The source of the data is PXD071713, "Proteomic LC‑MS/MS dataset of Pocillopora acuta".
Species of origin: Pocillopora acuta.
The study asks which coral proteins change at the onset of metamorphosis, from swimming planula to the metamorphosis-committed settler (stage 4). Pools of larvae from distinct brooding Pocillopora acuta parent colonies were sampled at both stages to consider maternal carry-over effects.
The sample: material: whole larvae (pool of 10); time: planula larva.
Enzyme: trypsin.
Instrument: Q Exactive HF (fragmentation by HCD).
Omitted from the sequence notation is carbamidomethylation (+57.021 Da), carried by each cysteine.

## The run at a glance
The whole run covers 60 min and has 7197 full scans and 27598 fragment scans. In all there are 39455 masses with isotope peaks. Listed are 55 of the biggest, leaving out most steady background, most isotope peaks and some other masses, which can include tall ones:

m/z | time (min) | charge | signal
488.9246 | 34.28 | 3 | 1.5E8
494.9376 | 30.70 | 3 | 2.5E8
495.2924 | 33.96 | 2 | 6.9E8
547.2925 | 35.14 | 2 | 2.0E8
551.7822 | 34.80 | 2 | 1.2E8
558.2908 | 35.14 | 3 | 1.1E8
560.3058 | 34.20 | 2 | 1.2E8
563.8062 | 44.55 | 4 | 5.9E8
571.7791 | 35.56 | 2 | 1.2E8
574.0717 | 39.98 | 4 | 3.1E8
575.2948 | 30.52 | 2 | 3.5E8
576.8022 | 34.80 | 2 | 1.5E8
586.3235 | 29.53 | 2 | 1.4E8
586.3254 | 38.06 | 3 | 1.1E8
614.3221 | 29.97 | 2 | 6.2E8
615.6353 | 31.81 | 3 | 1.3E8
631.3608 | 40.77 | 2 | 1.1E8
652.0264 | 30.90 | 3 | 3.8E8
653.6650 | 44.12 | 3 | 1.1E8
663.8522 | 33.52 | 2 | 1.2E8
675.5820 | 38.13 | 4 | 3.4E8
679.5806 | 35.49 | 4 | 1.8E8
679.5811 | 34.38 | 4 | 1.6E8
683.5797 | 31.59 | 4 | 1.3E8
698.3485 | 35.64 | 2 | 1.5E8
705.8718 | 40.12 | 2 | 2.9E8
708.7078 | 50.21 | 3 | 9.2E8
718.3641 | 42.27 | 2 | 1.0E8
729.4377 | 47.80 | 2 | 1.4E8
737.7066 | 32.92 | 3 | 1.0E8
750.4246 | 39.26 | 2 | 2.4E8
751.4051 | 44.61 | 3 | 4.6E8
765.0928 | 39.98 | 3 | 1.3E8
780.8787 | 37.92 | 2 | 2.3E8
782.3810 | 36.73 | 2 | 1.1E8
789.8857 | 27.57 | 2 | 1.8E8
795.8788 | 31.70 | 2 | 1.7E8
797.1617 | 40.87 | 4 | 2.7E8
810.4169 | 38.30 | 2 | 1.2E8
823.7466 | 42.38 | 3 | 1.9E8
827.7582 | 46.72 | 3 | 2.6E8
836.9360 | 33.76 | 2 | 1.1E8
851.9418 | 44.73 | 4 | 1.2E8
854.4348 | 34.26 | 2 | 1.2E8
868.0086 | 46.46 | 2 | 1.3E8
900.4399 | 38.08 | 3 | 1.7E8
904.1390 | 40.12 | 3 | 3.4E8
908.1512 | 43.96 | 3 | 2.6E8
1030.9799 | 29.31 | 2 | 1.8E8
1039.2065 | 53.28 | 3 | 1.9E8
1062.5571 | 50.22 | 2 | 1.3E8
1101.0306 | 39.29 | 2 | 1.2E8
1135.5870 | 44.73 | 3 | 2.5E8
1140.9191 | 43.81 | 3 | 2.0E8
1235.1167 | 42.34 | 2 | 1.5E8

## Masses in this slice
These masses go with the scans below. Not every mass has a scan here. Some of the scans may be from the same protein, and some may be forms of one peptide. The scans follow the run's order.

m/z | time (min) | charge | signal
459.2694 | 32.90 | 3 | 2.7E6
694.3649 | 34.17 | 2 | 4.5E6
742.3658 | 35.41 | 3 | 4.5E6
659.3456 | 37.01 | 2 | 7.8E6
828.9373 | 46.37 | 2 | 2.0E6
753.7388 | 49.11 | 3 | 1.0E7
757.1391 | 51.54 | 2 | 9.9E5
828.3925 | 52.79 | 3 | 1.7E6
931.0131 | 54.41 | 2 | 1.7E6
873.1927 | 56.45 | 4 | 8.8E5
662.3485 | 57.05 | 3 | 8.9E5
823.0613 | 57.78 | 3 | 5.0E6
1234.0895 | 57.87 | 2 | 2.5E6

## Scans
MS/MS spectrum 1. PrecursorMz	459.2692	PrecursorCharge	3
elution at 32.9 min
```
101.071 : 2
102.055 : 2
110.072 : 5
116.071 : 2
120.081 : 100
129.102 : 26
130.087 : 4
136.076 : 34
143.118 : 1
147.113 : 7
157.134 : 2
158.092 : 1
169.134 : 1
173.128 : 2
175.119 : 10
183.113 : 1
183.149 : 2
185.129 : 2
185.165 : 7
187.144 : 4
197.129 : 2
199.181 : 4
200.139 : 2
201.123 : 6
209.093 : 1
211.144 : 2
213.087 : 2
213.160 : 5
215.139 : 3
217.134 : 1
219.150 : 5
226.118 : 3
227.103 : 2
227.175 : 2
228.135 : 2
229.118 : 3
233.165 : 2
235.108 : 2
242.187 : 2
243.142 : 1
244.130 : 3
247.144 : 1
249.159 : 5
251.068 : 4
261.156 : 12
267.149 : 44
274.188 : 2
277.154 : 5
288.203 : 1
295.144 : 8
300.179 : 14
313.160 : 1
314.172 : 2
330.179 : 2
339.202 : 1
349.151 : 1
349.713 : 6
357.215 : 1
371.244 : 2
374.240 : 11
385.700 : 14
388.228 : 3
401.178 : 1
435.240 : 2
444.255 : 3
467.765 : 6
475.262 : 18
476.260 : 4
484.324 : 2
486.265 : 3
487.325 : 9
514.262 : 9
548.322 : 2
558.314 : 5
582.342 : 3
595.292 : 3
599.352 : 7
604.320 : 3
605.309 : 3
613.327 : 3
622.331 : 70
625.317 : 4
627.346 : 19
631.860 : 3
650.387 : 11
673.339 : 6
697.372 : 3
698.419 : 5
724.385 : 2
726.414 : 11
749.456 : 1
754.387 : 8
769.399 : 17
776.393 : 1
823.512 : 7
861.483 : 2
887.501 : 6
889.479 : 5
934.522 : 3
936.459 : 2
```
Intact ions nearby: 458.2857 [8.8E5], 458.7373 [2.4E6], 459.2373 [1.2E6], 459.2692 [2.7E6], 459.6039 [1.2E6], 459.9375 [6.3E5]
Suggested sequence: IDRELVYLLNK [0.99]
Source protein: Hypoxia up-regulated protein 1 (pdam_00001830, A0A3M6TNM7, Pocillopora damicornis)
Identified fragments:
  102.06 imm E
  129.10 y1-H2O
  130.09 y1-NH3
  136.08 imm Y
  147.11 y1
  201.12 a2
  229.12 b2
  244.13 y2-NH3
  261.16 y2
  357.22 y3-NH3
  374.24 y3
  401.18 int. DRE
  486.27 a4
  487.33 y4
  514.26 b4
  599.35 a5
  627.35 b5
  631.86 y10++
  650.39 y5
  698.42 a6
  726.41 b6
  749.46 y6
  861.48 a7
  889.48 b7
Probably co-isolated: FFFSNVR, charge 2, m/z 458.74; its peaks: y1 175.12, y2 274.19, b2 295.14, y3 388.23, y4 475.26, y5 622.33, y6 769.40

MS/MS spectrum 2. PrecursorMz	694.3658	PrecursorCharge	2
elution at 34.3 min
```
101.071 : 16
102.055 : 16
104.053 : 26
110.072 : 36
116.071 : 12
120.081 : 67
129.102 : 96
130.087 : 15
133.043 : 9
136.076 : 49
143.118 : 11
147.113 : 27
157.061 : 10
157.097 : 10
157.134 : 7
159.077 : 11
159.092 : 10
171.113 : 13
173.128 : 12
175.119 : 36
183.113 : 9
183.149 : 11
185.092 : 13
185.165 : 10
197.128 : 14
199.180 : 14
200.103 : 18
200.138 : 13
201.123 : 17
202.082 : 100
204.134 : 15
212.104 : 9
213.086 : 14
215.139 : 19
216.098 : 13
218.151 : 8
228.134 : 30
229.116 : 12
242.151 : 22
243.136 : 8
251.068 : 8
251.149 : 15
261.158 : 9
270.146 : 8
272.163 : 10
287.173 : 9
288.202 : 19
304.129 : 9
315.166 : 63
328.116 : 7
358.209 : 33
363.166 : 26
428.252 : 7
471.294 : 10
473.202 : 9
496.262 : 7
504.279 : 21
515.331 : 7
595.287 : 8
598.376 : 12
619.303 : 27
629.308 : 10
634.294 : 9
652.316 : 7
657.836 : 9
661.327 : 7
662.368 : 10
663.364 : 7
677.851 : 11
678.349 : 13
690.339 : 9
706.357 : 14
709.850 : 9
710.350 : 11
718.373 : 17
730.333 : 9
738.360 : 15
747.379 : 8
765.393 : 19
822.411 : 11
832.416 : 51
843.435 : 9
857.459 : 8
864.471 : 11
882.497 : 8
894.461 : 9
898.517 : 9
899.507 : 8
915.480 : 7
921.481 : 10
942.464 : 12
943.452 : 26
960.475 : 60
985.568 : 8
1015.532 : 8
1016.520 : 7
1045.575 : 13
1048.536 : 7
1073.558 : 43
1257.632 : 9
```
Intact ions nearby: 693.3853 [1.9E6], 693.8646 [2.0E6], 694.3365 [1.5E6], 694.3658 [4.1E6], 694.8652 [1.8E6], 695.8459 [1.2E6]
Suggested sequence: SNLLQNVDSELR [0.99]
Source protein: Enoyl-CoA hydratase domain-containing protein 3, mitochondrial (PMEA_00025090, A0AAU9XKB2, Pocillopora meandrina)
Identified fragments:
  101.07 imm Q
  102.06 imm E
  175.12 y1
  202.08 b2
  287.17 a3
  288.20 y2
  315.17 b3
  428.25 b4
  504.28 y4
  619.30 y5
  718.37 y6
  832.42 y7
  942.46 y8-H2O
  943.45 y8-NH3
  960.48 y8
  1073.56 y9

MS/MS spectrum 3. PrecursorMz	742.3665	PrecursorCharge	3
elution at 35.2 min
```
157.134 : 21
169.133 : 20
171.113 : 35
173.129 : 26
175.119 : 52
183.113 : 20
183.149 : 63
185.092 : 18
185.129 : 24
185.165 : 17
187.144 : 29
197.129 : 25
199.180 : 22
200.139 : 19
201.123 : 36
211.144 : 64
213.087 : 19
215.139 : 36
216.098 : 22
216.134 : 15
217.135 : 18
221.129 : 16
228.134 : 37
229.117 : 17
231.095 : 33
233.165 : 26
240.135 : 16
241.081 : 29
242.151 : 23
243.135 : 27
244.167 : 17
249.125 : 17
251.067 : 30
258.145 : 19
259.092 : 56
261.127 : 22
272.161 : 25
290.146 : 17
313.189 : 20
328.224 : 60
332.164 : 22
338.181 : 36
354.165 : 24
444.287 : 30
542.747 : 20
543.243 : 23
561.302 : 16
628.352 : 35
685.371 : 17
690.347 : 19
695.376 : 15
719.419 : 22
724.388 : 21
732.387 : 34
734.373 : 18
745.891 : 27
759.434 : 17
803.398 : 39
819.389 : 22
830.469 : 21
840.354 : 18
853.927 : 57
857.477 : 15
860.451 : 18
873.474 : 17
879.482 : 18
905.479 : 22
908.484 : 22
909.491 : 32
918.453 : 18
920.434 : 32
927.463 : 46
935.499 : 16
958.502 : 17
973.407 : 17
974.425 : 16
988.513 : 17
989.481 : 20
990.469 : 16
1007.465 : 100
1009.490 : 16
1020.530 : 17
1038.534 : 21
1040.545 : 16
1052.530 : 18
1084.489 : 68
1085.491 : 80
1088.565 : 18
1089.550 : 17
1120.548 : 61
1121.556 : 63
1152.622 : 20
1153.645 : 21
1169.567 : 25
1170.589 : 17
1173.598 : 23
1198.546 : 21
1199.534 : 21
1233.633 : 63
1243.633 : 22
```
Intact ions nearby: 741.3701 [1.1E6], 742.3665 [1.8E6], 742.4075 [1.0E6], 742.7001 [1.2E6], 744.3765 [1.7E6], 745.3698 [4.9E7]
Suggested sequence: EELFTDTGVLLSTEEEREK [0.99]
Source protein: Hypoxia up-regulated protein 1 (pdam_00001830, A0A3M6TNM7, Pocillopora damicornis)
Identified fragments:
  231.10 a2
  241.08 b2-H2O
  258.15 y2-H2O
  259.09 b2
  354.17 b3-H2O
  561.30 y4
  690.35 y5
  745.89 y13++
  803.40 y14++
  819.39 y6
  853.93 y15++
  918.45 y16-H2O++
  920.43 y7
  927.46 y16++
  1007.47 y8
  1120.55 y9
  1121.56 y9 13C
  1233.63 y10

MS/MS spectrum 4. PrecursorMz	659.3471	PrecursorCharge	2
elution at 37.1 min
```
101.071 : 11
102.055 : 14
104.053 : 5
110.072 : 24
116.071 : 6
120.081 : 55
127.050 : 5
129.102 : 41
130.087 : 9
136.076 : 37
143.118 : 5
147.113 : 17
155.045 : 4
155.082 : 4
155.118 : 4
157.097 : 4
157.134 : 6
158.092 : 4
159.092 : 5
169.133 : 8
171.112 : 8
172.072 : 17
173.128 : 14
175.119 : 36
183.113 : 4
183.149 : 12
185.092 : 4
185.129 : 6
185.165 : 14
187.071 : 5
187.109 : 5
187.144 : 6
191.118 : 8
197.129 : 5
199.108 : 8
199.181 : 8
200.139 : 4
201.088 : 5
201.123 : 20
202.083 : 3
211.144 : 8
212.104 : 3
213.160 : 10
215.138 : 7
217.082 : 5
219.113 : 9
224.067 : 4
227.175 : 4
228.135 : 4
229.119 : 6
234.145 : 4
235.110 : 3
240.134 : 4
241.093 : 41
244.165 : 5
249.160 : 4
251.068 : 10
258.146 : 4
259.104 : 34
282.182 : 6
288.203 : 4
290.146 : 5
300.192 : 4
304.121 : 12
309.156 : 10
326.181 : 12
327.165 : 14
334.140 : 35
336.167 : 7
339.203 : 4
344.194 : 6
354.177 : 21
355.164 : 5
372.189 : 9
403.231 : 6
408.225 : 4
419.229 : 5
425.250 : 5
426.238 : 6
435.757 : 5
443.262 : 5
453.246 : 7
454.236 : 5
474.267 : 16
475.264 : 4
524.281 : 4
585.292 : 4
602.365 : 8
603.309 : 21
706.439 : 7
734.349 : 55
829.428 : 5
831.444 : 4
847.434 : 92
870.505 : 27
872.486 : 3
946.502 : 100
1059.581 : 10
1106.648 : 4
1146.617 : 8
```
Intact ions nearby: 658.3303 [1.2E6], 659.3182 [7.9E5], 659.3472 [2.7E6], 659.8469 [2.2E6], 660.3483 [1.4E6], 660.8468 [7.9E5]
Suggested sequence: GNSIVIMEALDR [0.99]
Source protein: Small nuclear ribonucleoprotein G (pdam_00012487, A0A3M6TKN2, Pocillopora damicornis)
Identified fragments:
  102.06 imm E
  104.05 imm M
  155.05 b2-NH3
  157.13 int. AL-CO
  158.09 y1-NH3
  172.07 b2
  173.13 int. SI-CO
  175.12 y1
  183.11 int. SI-H2O
  185.13 int. AL
  185.17 int. IV-CO
  201.09 int. EA
  201.12 int. SI
  202.08 int. NS
  213.16 int. IV
  229.12 int. LD
  241.09 b3-H2O
  259.10 b3
  282.18 int. SIV-H2O
  290.15 y2
  300.19 int. SIV
  344.19 a4
  354.18 b4-H2O
  355.16 b4-NH3
  372.19 b4
  403.23 y3
  453.25 b5-H2O
  474.27 y4
  603.31 y5
  734.35 y6
  829.43 y7-H2O
  847.43 y7
  946.50 y8
  1059.58 y9
  1146.62 y10

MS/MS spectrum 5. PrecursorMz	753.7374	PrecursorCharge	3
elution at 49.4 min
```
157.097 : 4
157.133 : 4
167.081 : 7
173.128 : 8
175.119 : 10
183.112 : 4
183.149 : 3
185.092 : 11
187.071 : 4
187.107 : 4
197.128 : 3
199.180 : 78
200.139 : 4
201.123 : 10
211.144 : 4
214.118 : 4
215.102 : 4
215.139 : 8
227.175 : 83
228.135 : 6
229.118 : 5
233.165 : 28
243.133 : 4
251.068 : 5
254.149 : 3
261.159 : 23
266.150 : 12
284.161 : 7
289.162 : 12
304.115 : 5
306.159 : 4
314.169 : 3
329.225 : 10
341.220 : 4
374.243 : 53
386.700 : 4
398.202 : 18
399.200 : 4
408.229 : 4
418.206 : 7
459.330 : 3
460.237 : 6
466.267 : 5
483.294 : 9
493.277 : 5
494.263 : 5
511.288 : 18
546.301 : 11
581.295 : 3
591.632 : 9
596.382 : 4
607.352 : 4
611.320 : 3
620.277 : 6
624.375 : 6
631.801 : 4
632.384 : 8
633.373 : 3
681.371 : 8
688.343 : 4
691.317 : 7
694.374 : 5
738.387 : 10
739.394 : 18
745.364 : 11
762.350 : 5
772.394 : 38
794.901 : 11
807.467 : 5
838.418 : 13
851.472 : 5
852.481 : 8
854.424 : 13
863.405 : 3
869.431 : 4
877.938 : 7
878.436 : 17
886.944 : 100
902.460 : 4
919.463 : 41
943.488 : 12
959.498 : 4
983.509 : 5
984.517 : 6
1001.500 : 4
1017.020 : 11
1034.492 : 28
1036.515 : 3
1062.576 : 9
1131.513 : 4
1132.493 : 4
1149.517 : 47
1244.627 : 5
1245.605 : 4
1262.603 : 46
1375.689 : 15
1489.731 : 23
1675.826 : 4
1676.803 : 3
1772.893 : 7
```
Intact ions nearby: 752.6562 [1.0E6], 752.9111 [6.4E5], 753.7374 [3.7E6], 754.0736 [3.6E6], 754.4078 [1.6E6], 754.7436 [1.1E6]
Suggested sequence: IIFLPSVNLLDDFPEKENR [0.99]
Source protein: MACPF domain-containing protein (pdam_00023929, A0A3M6TR58, Pocillopora damicornis)
Identified fragments:
  157.10 int. PS-CO
  167.08 int. PS-H2O
  175.12 y1
  183.15 int. LP-CO
  185.09 int. PS
  187.11 int. SV
  199.18 a2
  200.14 int. NL-CO
  201.12 int. LD-CO
  211.14 int. LP
  214.12 int. VN
  227.18 b2
  228.14 int. NL
  229.12 int. LD
  233.17 int. IF-CO
  261.16 int. IF
  266.15 int. PSV-H2O
  284.16 int. PSV
  289.16 y2
  341.22 int. NLL
  374.24 b3
  386.70 y6++
  398.20 int. PSVN
  418.21 y3
  460.24 y7++
  511.29 int. PSVNL
  546.30 y4
  624.38 int. PSVNLL
  631.80 y10++
  688.34 y11++
  745.36 y12++
  772.39 y6
  794.90 y13++
  838.42 y14++
  877.94 y15-H2O++
  878.44 y15-NH3++
  886.94 y15++
  919.46 y7
  943.49 y16++
  1017.02 y17++
  1034.49 y8
  1131.51 y9-H2O
  1132.49 y9-NH3
  1149.52 y9
  1262.60 y10
  1375.69 y11
  1489.73 y12
  1675.83 y14
  1772.89 y15

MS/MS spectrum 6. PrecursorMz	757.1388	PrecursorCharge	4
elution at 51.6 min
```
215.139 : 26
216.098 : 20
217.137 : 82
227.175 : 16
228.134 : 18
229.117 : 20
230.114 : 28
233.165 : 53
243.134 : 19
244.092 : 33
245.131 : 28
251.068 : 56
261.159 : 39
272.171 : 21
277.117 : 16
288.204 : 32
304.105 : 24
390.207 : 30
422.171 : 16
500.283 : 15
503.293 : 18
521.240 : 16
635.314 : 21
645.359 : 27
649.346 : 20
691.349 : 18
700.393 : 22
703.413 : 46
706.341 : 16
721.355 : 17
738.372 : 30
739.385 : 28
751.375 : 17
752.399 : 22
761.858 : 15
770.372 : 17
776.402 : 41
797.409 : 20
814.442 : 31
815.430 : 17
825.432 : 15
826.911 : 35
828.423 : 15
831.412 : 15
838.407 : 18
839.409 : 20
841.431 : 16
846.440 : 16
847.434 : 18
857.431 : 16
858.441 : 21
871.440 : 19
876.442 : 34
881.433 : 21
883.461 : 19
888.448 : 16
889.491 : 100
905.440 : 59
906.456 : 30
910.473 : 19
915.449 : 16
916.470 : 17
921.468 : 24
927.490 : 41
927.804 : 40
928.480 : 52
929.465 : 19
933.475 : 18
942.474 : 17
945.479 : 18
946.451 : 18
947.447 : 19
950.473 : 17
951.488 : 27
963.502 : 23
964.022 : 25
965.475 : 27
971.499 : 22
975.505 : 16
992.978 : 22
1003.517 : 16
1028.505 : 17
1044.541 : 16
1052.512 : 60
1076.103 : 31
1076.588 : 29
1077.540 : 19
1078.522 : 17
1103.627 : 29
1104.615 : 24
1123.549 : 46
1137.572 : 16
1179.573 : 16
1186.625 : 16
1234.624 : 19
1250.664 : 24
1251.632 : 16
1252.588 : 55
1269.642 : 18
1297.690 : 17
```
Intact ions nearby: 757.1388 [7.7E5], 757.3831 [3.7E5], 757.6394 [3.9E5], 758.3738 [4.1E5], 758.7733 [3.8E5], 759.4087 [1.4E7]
Suggested sequence: LMNEADEAPKPVQHTLM[Oxidation]TIWSILQSR via the M+1 peak [0.70]; alternatively LMNEADEAPKPVQ[Deamidated]HTLM[Oxidation]TIWSILQSR [0.10]
Source protein: MACPF domain-containing protein (pdam_00023929, A0A3M6TR58, Pocillopora damicornis), if the peptide is right
Identified fragments (best match):
  217.14 a2
  245.13 b2
  390.21 y3
  503.29 y4
  703.41 y6
  752.40 precursor-H2O++++
  831.41 b15++
  841.43 b22+++
  846.44 y22+++
  889.49 y7
  927.49 y24+++
  963.50 y16++
  1076.10 y18++
  1103.63 y9
  1250.66 y10

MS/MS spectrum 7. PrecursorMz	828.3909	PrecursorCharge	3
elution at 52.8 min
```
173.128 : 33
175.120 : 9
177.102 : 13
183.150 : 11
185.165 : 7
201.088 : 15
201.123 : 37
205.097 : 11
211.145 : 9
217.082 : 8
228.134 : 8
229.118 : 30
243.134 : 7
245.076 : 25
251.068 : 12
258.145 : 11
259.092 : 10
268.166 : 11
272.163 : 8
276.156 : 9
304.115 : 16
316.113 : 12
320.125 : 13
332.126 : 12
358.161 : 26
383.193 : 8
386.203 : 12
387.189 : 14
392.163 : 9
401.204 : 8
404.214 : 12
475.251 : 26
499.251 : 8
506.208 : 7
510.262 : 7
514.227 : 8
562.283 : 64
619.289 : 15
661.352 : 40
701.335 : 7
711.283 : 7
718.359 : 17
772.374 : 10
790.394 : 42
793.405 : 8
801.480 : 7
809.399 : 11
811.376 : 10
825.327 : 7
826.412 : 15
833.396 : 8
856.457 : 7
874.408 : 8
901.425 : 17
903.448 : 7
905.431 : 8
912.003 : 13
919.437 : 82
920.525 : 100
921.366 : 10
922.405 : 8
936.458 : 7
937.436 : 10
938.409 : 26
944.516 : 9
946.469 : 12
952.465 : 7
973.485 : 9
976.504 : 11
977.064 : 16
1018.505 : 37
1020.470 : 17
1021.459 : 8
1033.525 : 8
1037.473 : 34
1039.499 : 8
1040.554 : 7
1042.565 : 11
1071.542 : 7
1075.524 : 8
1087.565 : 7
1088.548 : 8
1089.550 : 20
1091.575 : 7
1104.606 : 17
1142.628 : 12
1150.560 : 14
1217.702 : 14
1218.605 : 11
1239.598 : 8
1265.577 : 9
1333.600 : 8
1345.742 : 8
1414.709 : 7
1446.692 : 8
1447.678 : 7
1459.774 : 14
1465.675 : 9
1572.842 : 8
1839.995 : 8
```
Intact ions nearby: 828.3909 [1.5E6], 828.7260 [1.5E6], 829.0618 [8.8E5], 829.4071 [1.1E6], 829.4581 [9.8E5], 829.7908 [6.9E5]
Suggested sequence: GFDPFM[Oxidation]NLVLDEAVEEVSAQEK [0.99]
Source protein: Small nuclear ribonucleoprotein G (pdam_00012487, A0A3M6TKN2, Pocillopora damicornis)
Identified fragments:
  177.10 a2
  201.09 int. EA
  201.12 int. LD-CO
  205.10 b2
  217.08 int. DE-CO
  228.13 int. NL
  229.12 int. LD
  245.08 int. DE
  258.15 y2-H2O
  259.09 int. EE
  276.16 y2
  316.11 int. DEA
  320.13 b3
  358.16 int. LDE
  386.20 y3-H2O
  387.19 y3-NH3
  392.16 int. PFM[Oxidation]
  404.21 y3
  475.25 y4
  506.21 int. PFM[Oxidation]N
  562.28 y5
  619.29 int. PFM[Oxidation]NL
  661.35 y6
  711.28 b6
  718.36 int. PFM[Oxidation]NLV
  790.39 y7
  825.33 b7
  874.41 b8-CH4SO
  901.43 y8-H2O
  919.44 y8
  938.41 b8
  1018.51 y9
  1037.47 b9
  1071.54 y10-H2O
  1089.55 y10
  1150.56 b10
  1265.58 b11
  1333.60 y12
  1446.69 y13
  1465.68 b13

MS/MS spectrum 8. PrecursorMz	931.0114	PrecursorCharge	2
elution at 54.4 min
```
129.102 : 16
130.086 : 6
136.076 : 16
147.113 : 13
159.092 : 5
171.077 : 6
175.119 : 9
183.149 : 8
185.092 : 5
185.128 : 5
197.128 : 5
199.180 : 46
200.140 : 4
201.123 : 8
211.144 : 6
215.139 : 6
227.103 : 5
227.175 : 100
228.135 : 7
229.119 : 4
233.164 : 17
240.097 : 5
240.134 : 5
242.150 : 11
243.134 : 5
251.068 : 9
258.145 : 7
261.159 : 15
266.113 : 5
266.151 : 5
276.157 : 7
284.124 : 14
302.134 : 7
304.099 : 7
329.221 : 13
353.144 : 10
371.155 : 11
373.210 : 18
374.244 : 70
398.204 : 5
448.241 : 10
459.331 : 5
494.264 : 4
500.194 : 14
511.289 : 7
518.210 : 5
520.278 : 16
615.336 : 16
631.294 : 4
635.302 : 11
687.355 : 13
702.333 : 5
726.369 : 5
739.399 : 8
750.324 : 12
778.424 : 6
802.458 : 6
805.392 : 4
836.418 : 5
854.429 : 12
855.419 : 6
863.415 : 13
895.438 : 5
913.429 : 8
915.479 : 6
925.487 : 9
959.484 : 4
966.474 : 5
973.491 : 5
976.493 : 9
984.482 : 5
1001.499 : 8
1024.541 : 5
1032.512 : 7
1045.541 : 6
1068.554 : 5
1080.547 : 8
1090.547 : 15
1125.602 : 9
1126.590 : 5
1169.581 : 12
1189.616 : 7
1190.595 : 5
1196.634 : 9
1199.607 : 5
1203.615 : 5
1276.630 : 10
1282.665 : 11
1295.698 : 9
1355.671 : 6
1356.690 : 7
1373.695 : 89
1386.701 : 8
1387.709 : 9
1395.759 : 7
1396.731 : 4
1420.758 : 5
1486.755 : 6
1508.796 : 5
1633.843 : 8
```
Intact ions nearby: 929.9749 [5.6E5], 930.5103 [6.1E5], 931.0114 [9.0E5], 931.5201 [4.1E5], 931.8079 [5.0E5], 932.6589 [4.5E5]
Suggested sequence: IIFLPSVNLLDDFPEK via the M+1 peak [0.99]
Source protein: MACPF domain-containing protein (pdam_00023929, A0A3M6TR58, Pocillopora damicornis)
Identified fragments:
  129.10 y1-H2O
  130.09 y1-NH3
  147.11 y1
  183.15 int. LP-CO
  185.09 int. PS
  199.18 a2
  200.14 int. NL-CO
  201.12 int. LD-CO
  211.14 int. LP
  227.10 int. PE
  227.18 b2
  228.14 int. NL
  229.12 int. LD
  233.16 int. IF-CO
  258.15 y2-H2O
  261.16 int. IF
  276.16 y2
  373.21 y3
  374.24 b3
  398.20 int. PSVN
  511.29 int. PSVNL
  520.28 y4
  635.30 y5
  687.36 y12++
  750.32 y6
  863.42 y7
  959.48 y8-NH3
  976.49 y8
  1090.55 y9
  1189.62 y10
  1276.63 y11
  1355.67 y12-H2O
  1356.69 y12-NH3
  1373.70 y12
  1486.76 y13
  1633.84 y14

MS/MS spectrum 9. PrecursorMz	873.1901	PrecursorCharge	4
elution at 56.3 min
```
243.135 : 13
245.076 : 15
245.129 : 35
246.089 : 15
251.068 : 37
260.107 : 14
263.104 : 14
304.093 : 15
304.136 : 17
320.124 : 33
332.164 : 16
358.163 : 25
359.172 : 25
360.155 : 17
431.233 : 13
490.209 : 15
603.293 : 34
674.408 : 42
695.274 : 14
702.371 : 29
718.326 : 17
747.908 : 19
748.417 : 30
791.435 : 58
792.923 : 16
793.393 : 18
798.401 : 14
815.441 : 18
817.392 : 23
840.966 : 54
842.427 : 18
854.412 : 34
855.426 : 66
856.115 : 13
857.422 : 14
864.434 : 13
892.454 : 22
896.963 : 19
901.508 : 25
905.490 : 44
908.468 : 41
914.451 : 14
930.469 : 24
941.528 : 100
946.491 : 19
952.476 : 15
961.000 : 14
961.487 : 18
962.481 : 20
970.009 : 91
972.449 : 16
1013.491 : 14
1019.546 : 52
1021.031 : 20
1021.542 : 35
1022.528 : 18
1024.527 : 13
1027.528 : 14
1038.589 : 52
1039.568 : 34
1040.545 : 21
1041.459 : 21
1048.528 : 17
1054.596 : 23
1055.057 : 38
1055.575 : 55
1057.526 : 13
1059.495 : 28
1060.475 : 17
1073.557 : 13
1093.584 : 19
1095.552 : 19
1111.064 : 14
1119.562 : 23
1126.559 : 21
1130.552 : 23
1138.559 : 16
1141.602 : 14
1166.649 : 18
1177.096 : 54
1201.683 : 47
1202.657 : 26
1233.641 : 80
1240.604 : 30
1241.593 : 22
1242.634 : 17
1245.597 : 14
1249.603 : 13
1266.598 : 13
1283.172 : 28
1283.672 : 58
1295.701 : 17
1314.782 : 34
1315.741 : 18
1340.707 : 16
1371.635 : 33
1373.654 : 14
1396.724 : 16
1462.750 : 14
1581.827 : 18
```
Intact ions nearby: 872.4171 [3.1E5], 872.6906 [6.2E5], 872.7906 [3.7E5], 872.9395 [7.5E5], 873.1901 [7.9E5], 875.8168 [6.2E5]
Suggested sequence: GFDPFMNLVLDEAVEEVSAQEKHNIGMVVIR via the M+3 peak [0.70]; alternatively GFDPFMN[Deamidated]LVLDEAVEEVSAQEKHNIGMVVIR via the M+2 peak [0.25]
Source protein: Small nuclear ribonucleoprotein G (pdam_00012487, A0A3M6TKN2, Pocillopora damicornis)
Identified fragments (best match):
  320.12 b3
  358.16 int. LDE
  360.16 int. FDP
  490.21 int. PFMN
  603.29 int. PFMNL
  674.41 y6
  695.27 b6
  747.91 y13++
  791.44 y14++
  840.97 y15++
  896.96 y16-NH3++
  905.49 y16++
  961.00 y17-H2O++
  961.49 y17-NH3++
  970.01 y17++
  1019.55 y18++
  1021.54 y9-NH3
  1038.59 y9
  1055.06 y19++
  1111.06 y20-NH3++
  1119.56 y20++
  1177.10 y21++
  1233.64 y22++
  1249.60 b11
  1283.17 y23++
  1283.67 y23++ 13C
  1295.70 y11
  1396.72 y25++
  1581.83 y14

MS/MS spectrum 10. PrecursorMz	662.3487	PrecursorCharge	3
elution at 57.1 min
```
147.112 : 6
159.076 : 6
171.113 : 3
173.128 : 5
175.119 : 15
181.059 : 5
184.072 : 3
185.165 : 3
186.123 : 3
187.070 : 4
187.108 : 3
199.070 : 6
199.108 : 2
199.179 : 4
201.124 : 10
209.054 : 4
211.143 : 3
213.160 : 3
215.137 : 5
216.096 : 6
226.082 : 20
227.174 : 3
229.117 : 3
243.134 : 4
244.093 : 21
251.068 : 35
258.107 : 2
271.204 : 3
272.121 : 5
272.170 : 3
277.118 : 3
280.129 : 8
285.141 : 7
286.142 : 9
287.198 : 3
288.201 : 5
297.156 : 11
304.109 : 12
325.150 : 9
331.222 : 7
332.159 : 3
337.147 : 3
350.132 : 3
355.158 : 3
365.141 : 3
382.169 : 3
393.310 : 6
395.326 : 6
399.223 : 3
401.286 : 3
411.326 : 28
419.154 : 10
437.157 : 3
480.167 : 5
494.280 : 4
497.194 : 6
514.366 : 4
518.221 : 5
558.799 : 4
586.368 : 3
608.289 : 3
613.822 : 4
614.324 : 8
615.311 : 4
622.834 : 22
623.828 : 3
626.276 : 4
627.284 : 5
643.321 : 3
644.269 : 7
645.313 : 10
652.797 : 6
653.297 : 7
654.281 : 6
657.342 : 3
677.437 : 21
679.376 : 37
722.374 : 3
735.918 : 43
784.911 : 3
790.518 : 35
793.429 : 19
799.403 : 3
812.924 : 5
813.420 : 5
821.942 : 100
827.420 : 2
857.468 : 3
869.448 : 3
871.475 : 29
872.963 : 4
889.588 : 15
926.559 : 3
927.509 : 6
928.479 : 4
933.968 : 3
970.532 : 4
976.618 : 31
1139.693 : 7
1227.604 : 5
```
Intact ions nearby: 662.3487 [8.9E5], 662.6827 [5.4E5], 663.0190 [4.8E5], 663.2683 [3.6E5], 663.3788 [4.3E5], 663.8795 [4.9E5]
Suggested sequence: ENVGDLIQETLEALERR [0.99]
Source protein: Uncharacterized protein (pdam_00011169, A0A3M6UMM7, Pocillopora damicornis)
Identified fragments:
  175.12 y1
  199.18 int. LI-CO
  201.12 int. DL-CO
  215.14 int. TL
  216.10 a2
  226.08 b2-H2O
  227.17 int. LI
  229.12 int. DL
  243.13 int. LE
  244.09 b2
  258.11 int. QE
  286.14 int. GDL
  325.15 b3-H2O
  331.22 y2
  382.17 b4-H2O
  399.22 int. GDLI
  494.28 y8++
  497.19 b5-H2O
  558.80 y9++
  614.32 y10-NH3++
  622.83 y10++
  679.38 y11++
  735.92 y12++
  784.91 y13-NH3++
  793.43 y13++
  821.94 y14++
  871.48 y15++
  970.53 y8-NH3

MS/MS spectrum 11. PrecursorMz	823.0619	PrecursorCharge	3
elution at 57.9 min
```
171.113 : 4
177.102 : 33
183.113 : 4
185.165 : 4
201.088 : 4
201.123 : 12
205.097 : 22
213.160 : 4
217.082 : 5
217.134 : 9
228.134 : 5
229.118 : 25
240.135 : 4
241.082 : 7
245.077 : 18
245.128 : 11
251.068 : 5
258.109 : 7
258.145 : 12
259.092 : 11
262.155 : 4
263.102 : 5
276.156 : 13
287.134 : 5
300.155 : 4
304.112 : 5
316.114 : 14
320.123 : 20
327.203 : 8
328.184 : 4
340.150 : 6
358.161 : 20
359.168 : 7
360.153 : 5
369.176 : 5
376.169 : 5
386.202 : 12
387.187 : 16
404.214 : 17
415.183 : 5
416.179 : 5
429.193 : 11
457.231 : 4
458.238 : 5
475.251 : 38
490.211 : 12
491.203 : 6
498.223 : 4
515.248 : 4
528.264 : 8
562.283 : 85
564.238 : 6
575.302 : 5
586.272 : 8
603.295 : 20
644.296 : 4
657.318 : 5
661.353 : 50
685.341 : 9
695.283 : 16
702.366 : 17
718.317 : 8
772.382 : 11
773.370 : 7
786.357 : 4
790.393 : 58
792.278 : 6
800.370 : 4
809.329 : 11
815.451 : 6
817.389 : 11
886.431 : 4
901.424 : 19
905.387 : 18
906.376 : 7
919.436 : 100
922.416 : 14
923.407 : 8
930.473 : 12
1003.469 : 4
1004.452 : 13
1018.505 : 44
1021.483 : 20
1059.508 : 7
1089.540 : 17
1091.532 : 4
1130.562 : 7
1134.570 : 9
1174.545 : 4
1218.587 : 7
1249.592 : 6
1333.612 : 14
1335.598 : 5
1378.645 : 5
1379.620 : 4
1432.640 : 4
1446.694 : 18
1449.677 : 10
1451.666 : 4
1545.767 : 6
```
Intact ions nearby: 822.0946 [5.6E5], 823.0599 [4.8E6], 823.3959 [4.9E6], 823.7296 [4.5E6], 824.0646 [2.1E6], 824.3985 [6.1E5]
Relative to scan 7, the neutral mass is about 15.99 Da lighter. Recurring here: scan 7's y5, y6, y7, y8, y9, y10, y12 and y13. Shifted by that mass: that scan's b6 to 695.28, b7 to 809.33, b8 to 922.42, b9 to 1021.48, b10 to 1134.57.
Suggested sequence: GFDPFMNLVLDEAVEEVSAQEK [0.99]
Source protein: Small nuclear ribonucleoprotein G (pdam_00012487, A0A3M6TKN2, Pocillopora damicornis)
Identified fragments:
  171.11 int. AV
  177.10 a2
  185.17 int. LV-CO
  201.09 int. EA
  201.12 int. LD-CO
  205.10 b2
  213.16 int. LV
  217.08 int. DE-CO
  217.13 int. PF-CO
  228.13 int. NL
  229.12 int. LD
  241.08 int. EE-H2O
  245.08 int. DE
  245.13 int. PF
  258.11 int. QE
  258.15 y2-H2O
  259.09 int. EE
  263.10 int. FD
  276.16 y2
  287.13 int. SAQ
  300.16 int. EAV
  316.11 int. DEA
  320.12 b3
  327.20 int. NLV
  340.15 int. LDE-H2O
  358.16 int. LDE
  360.15 int. FDP
  376.17 int. PFM
  386.20 y3-H2O
  387.19 y3-NH3
  404.21 y3
  415.18 int. DEAV
  416.18 int. SAQE
  457.23 int. VLDE
  475.25 y4
  490.21 int. PFMN
  562.28 y5
  564.24 b5
  603.30 int. PFMNL
  661.35 y6
  695.28 b6
  702.37 int. PFMNLV
  772.38 y7-H2O
  790.39 y7
  809.33 b7
  817.39 precursor-NH3+++
  901.42 y8-H2O
  905.39 b8-NH3
  919.44 y8
  922.42 b8
  1003.47 b9-H2O
  1004.45 b9-NH3
  1018.51 y9
  1021.48 b9
  1089.54 y10
  1134.57 b10
  1218.59 y11
  1249.59 b11
  1333.61 y12
  1378.65 b12
  1432.64 b13-NH3
  1446.69 y13
  1449.68 b13
  1545.77 y14

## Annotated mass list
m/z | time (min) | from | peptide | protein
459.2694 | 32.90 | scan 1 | IDRELVYLLNK | Hypoxia up-regulated protein 1 (A0A3M6TNM7)
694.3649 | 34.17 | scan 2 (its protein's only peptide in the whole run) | SNLLQNVDSELR | Enoyl-CoA hydratase domain-containing protein 3, mitochondrial (A0AAU9XKB2) (rests on one peptide)
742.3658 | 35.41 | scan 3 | EELFTDTGVLLSTEEEREK | Hypoxia up-regulated protein 1 (A0A3M6TNM7)
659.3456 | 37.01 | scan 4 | GNSIVIMEALDR | Small nuclear ribonucleoprotein G (A0A3M6TKN2)
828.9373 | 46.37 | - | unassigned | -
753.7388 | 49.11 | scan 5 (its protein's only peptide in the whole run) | IIFLPSVNLLDDFPEKENR | MACPF domain-containing protein (A0A3M6TR58) (rests on one peptide)
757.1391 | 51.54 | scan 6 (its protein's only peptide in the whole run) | LMNEADEAPKPVQHTLM[Oxidation]TIWSILQSR via the M+1 peak (uncertain) | MACPF domain-containing protein (A0A3M6TR58), if the peptide is right (rests on one peptide)
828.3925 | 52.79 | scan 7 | GFDPFM[Oxidation]NLVLDEAVEEVSAQEK | Small nuclear ribonucleoprotein G (A0A3M6TKN2)
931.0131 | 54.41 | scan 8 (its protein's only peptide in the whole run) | IIFLPSVNLLDDFPEK via the M+1 peak | MACPF domain-containing protein (A0A3M6TR58) (rests on one peptide)
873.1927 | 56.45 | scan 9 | GFDPFMNLVLDEAVEEVSAQEKHNIGMVVIR via the M+3 peak (uncertain) | Small nuclear ribonucleoprotein G (A0A3M6TKN2)
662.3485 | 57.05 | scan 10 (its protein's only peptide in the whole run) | ENVGDLIQETLEALERR | Uncharacterized protein (A0A3M6UMM7) (rests on one peptide)
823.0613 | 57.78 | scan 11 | GFDPFMNLVLDEAVEEVSAQEK | Small nuclear ribonucleoprotein G (A0A3M6TKN2)
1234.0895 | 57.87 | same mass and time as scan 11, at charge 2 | GFDPFMNLVLDEAVEEVSAQEK | Small nuclear ribonucleoprotein G (A0A3M6TKN2)

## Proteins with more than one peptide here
- Scans 1 and 3: 2 peptides of Hypoxia up-regulated protein 1 (pdam_00001830, A0A3M6TNM7, Pocillopora damicornis). These scans cover residues 716-734 and 862-872 of its 1014 residues.
- Scans 4, 7, 9 and 11: 3 peptides of Small nuclear ribonucleoprotein G (pdam_00012487, A0A3M6TKN2, Pocillopora damicornis). These scans cover residues 33-75 of its 77 residues.
- Scans 5 and 8: 2 peptides of MACPF domain-containing protein (pdam_00023929, A0A3M6TR58, Pocillopora damicornis). These scans cover residues 32-50 of its 1127 residues. Scan 6 may belong here too.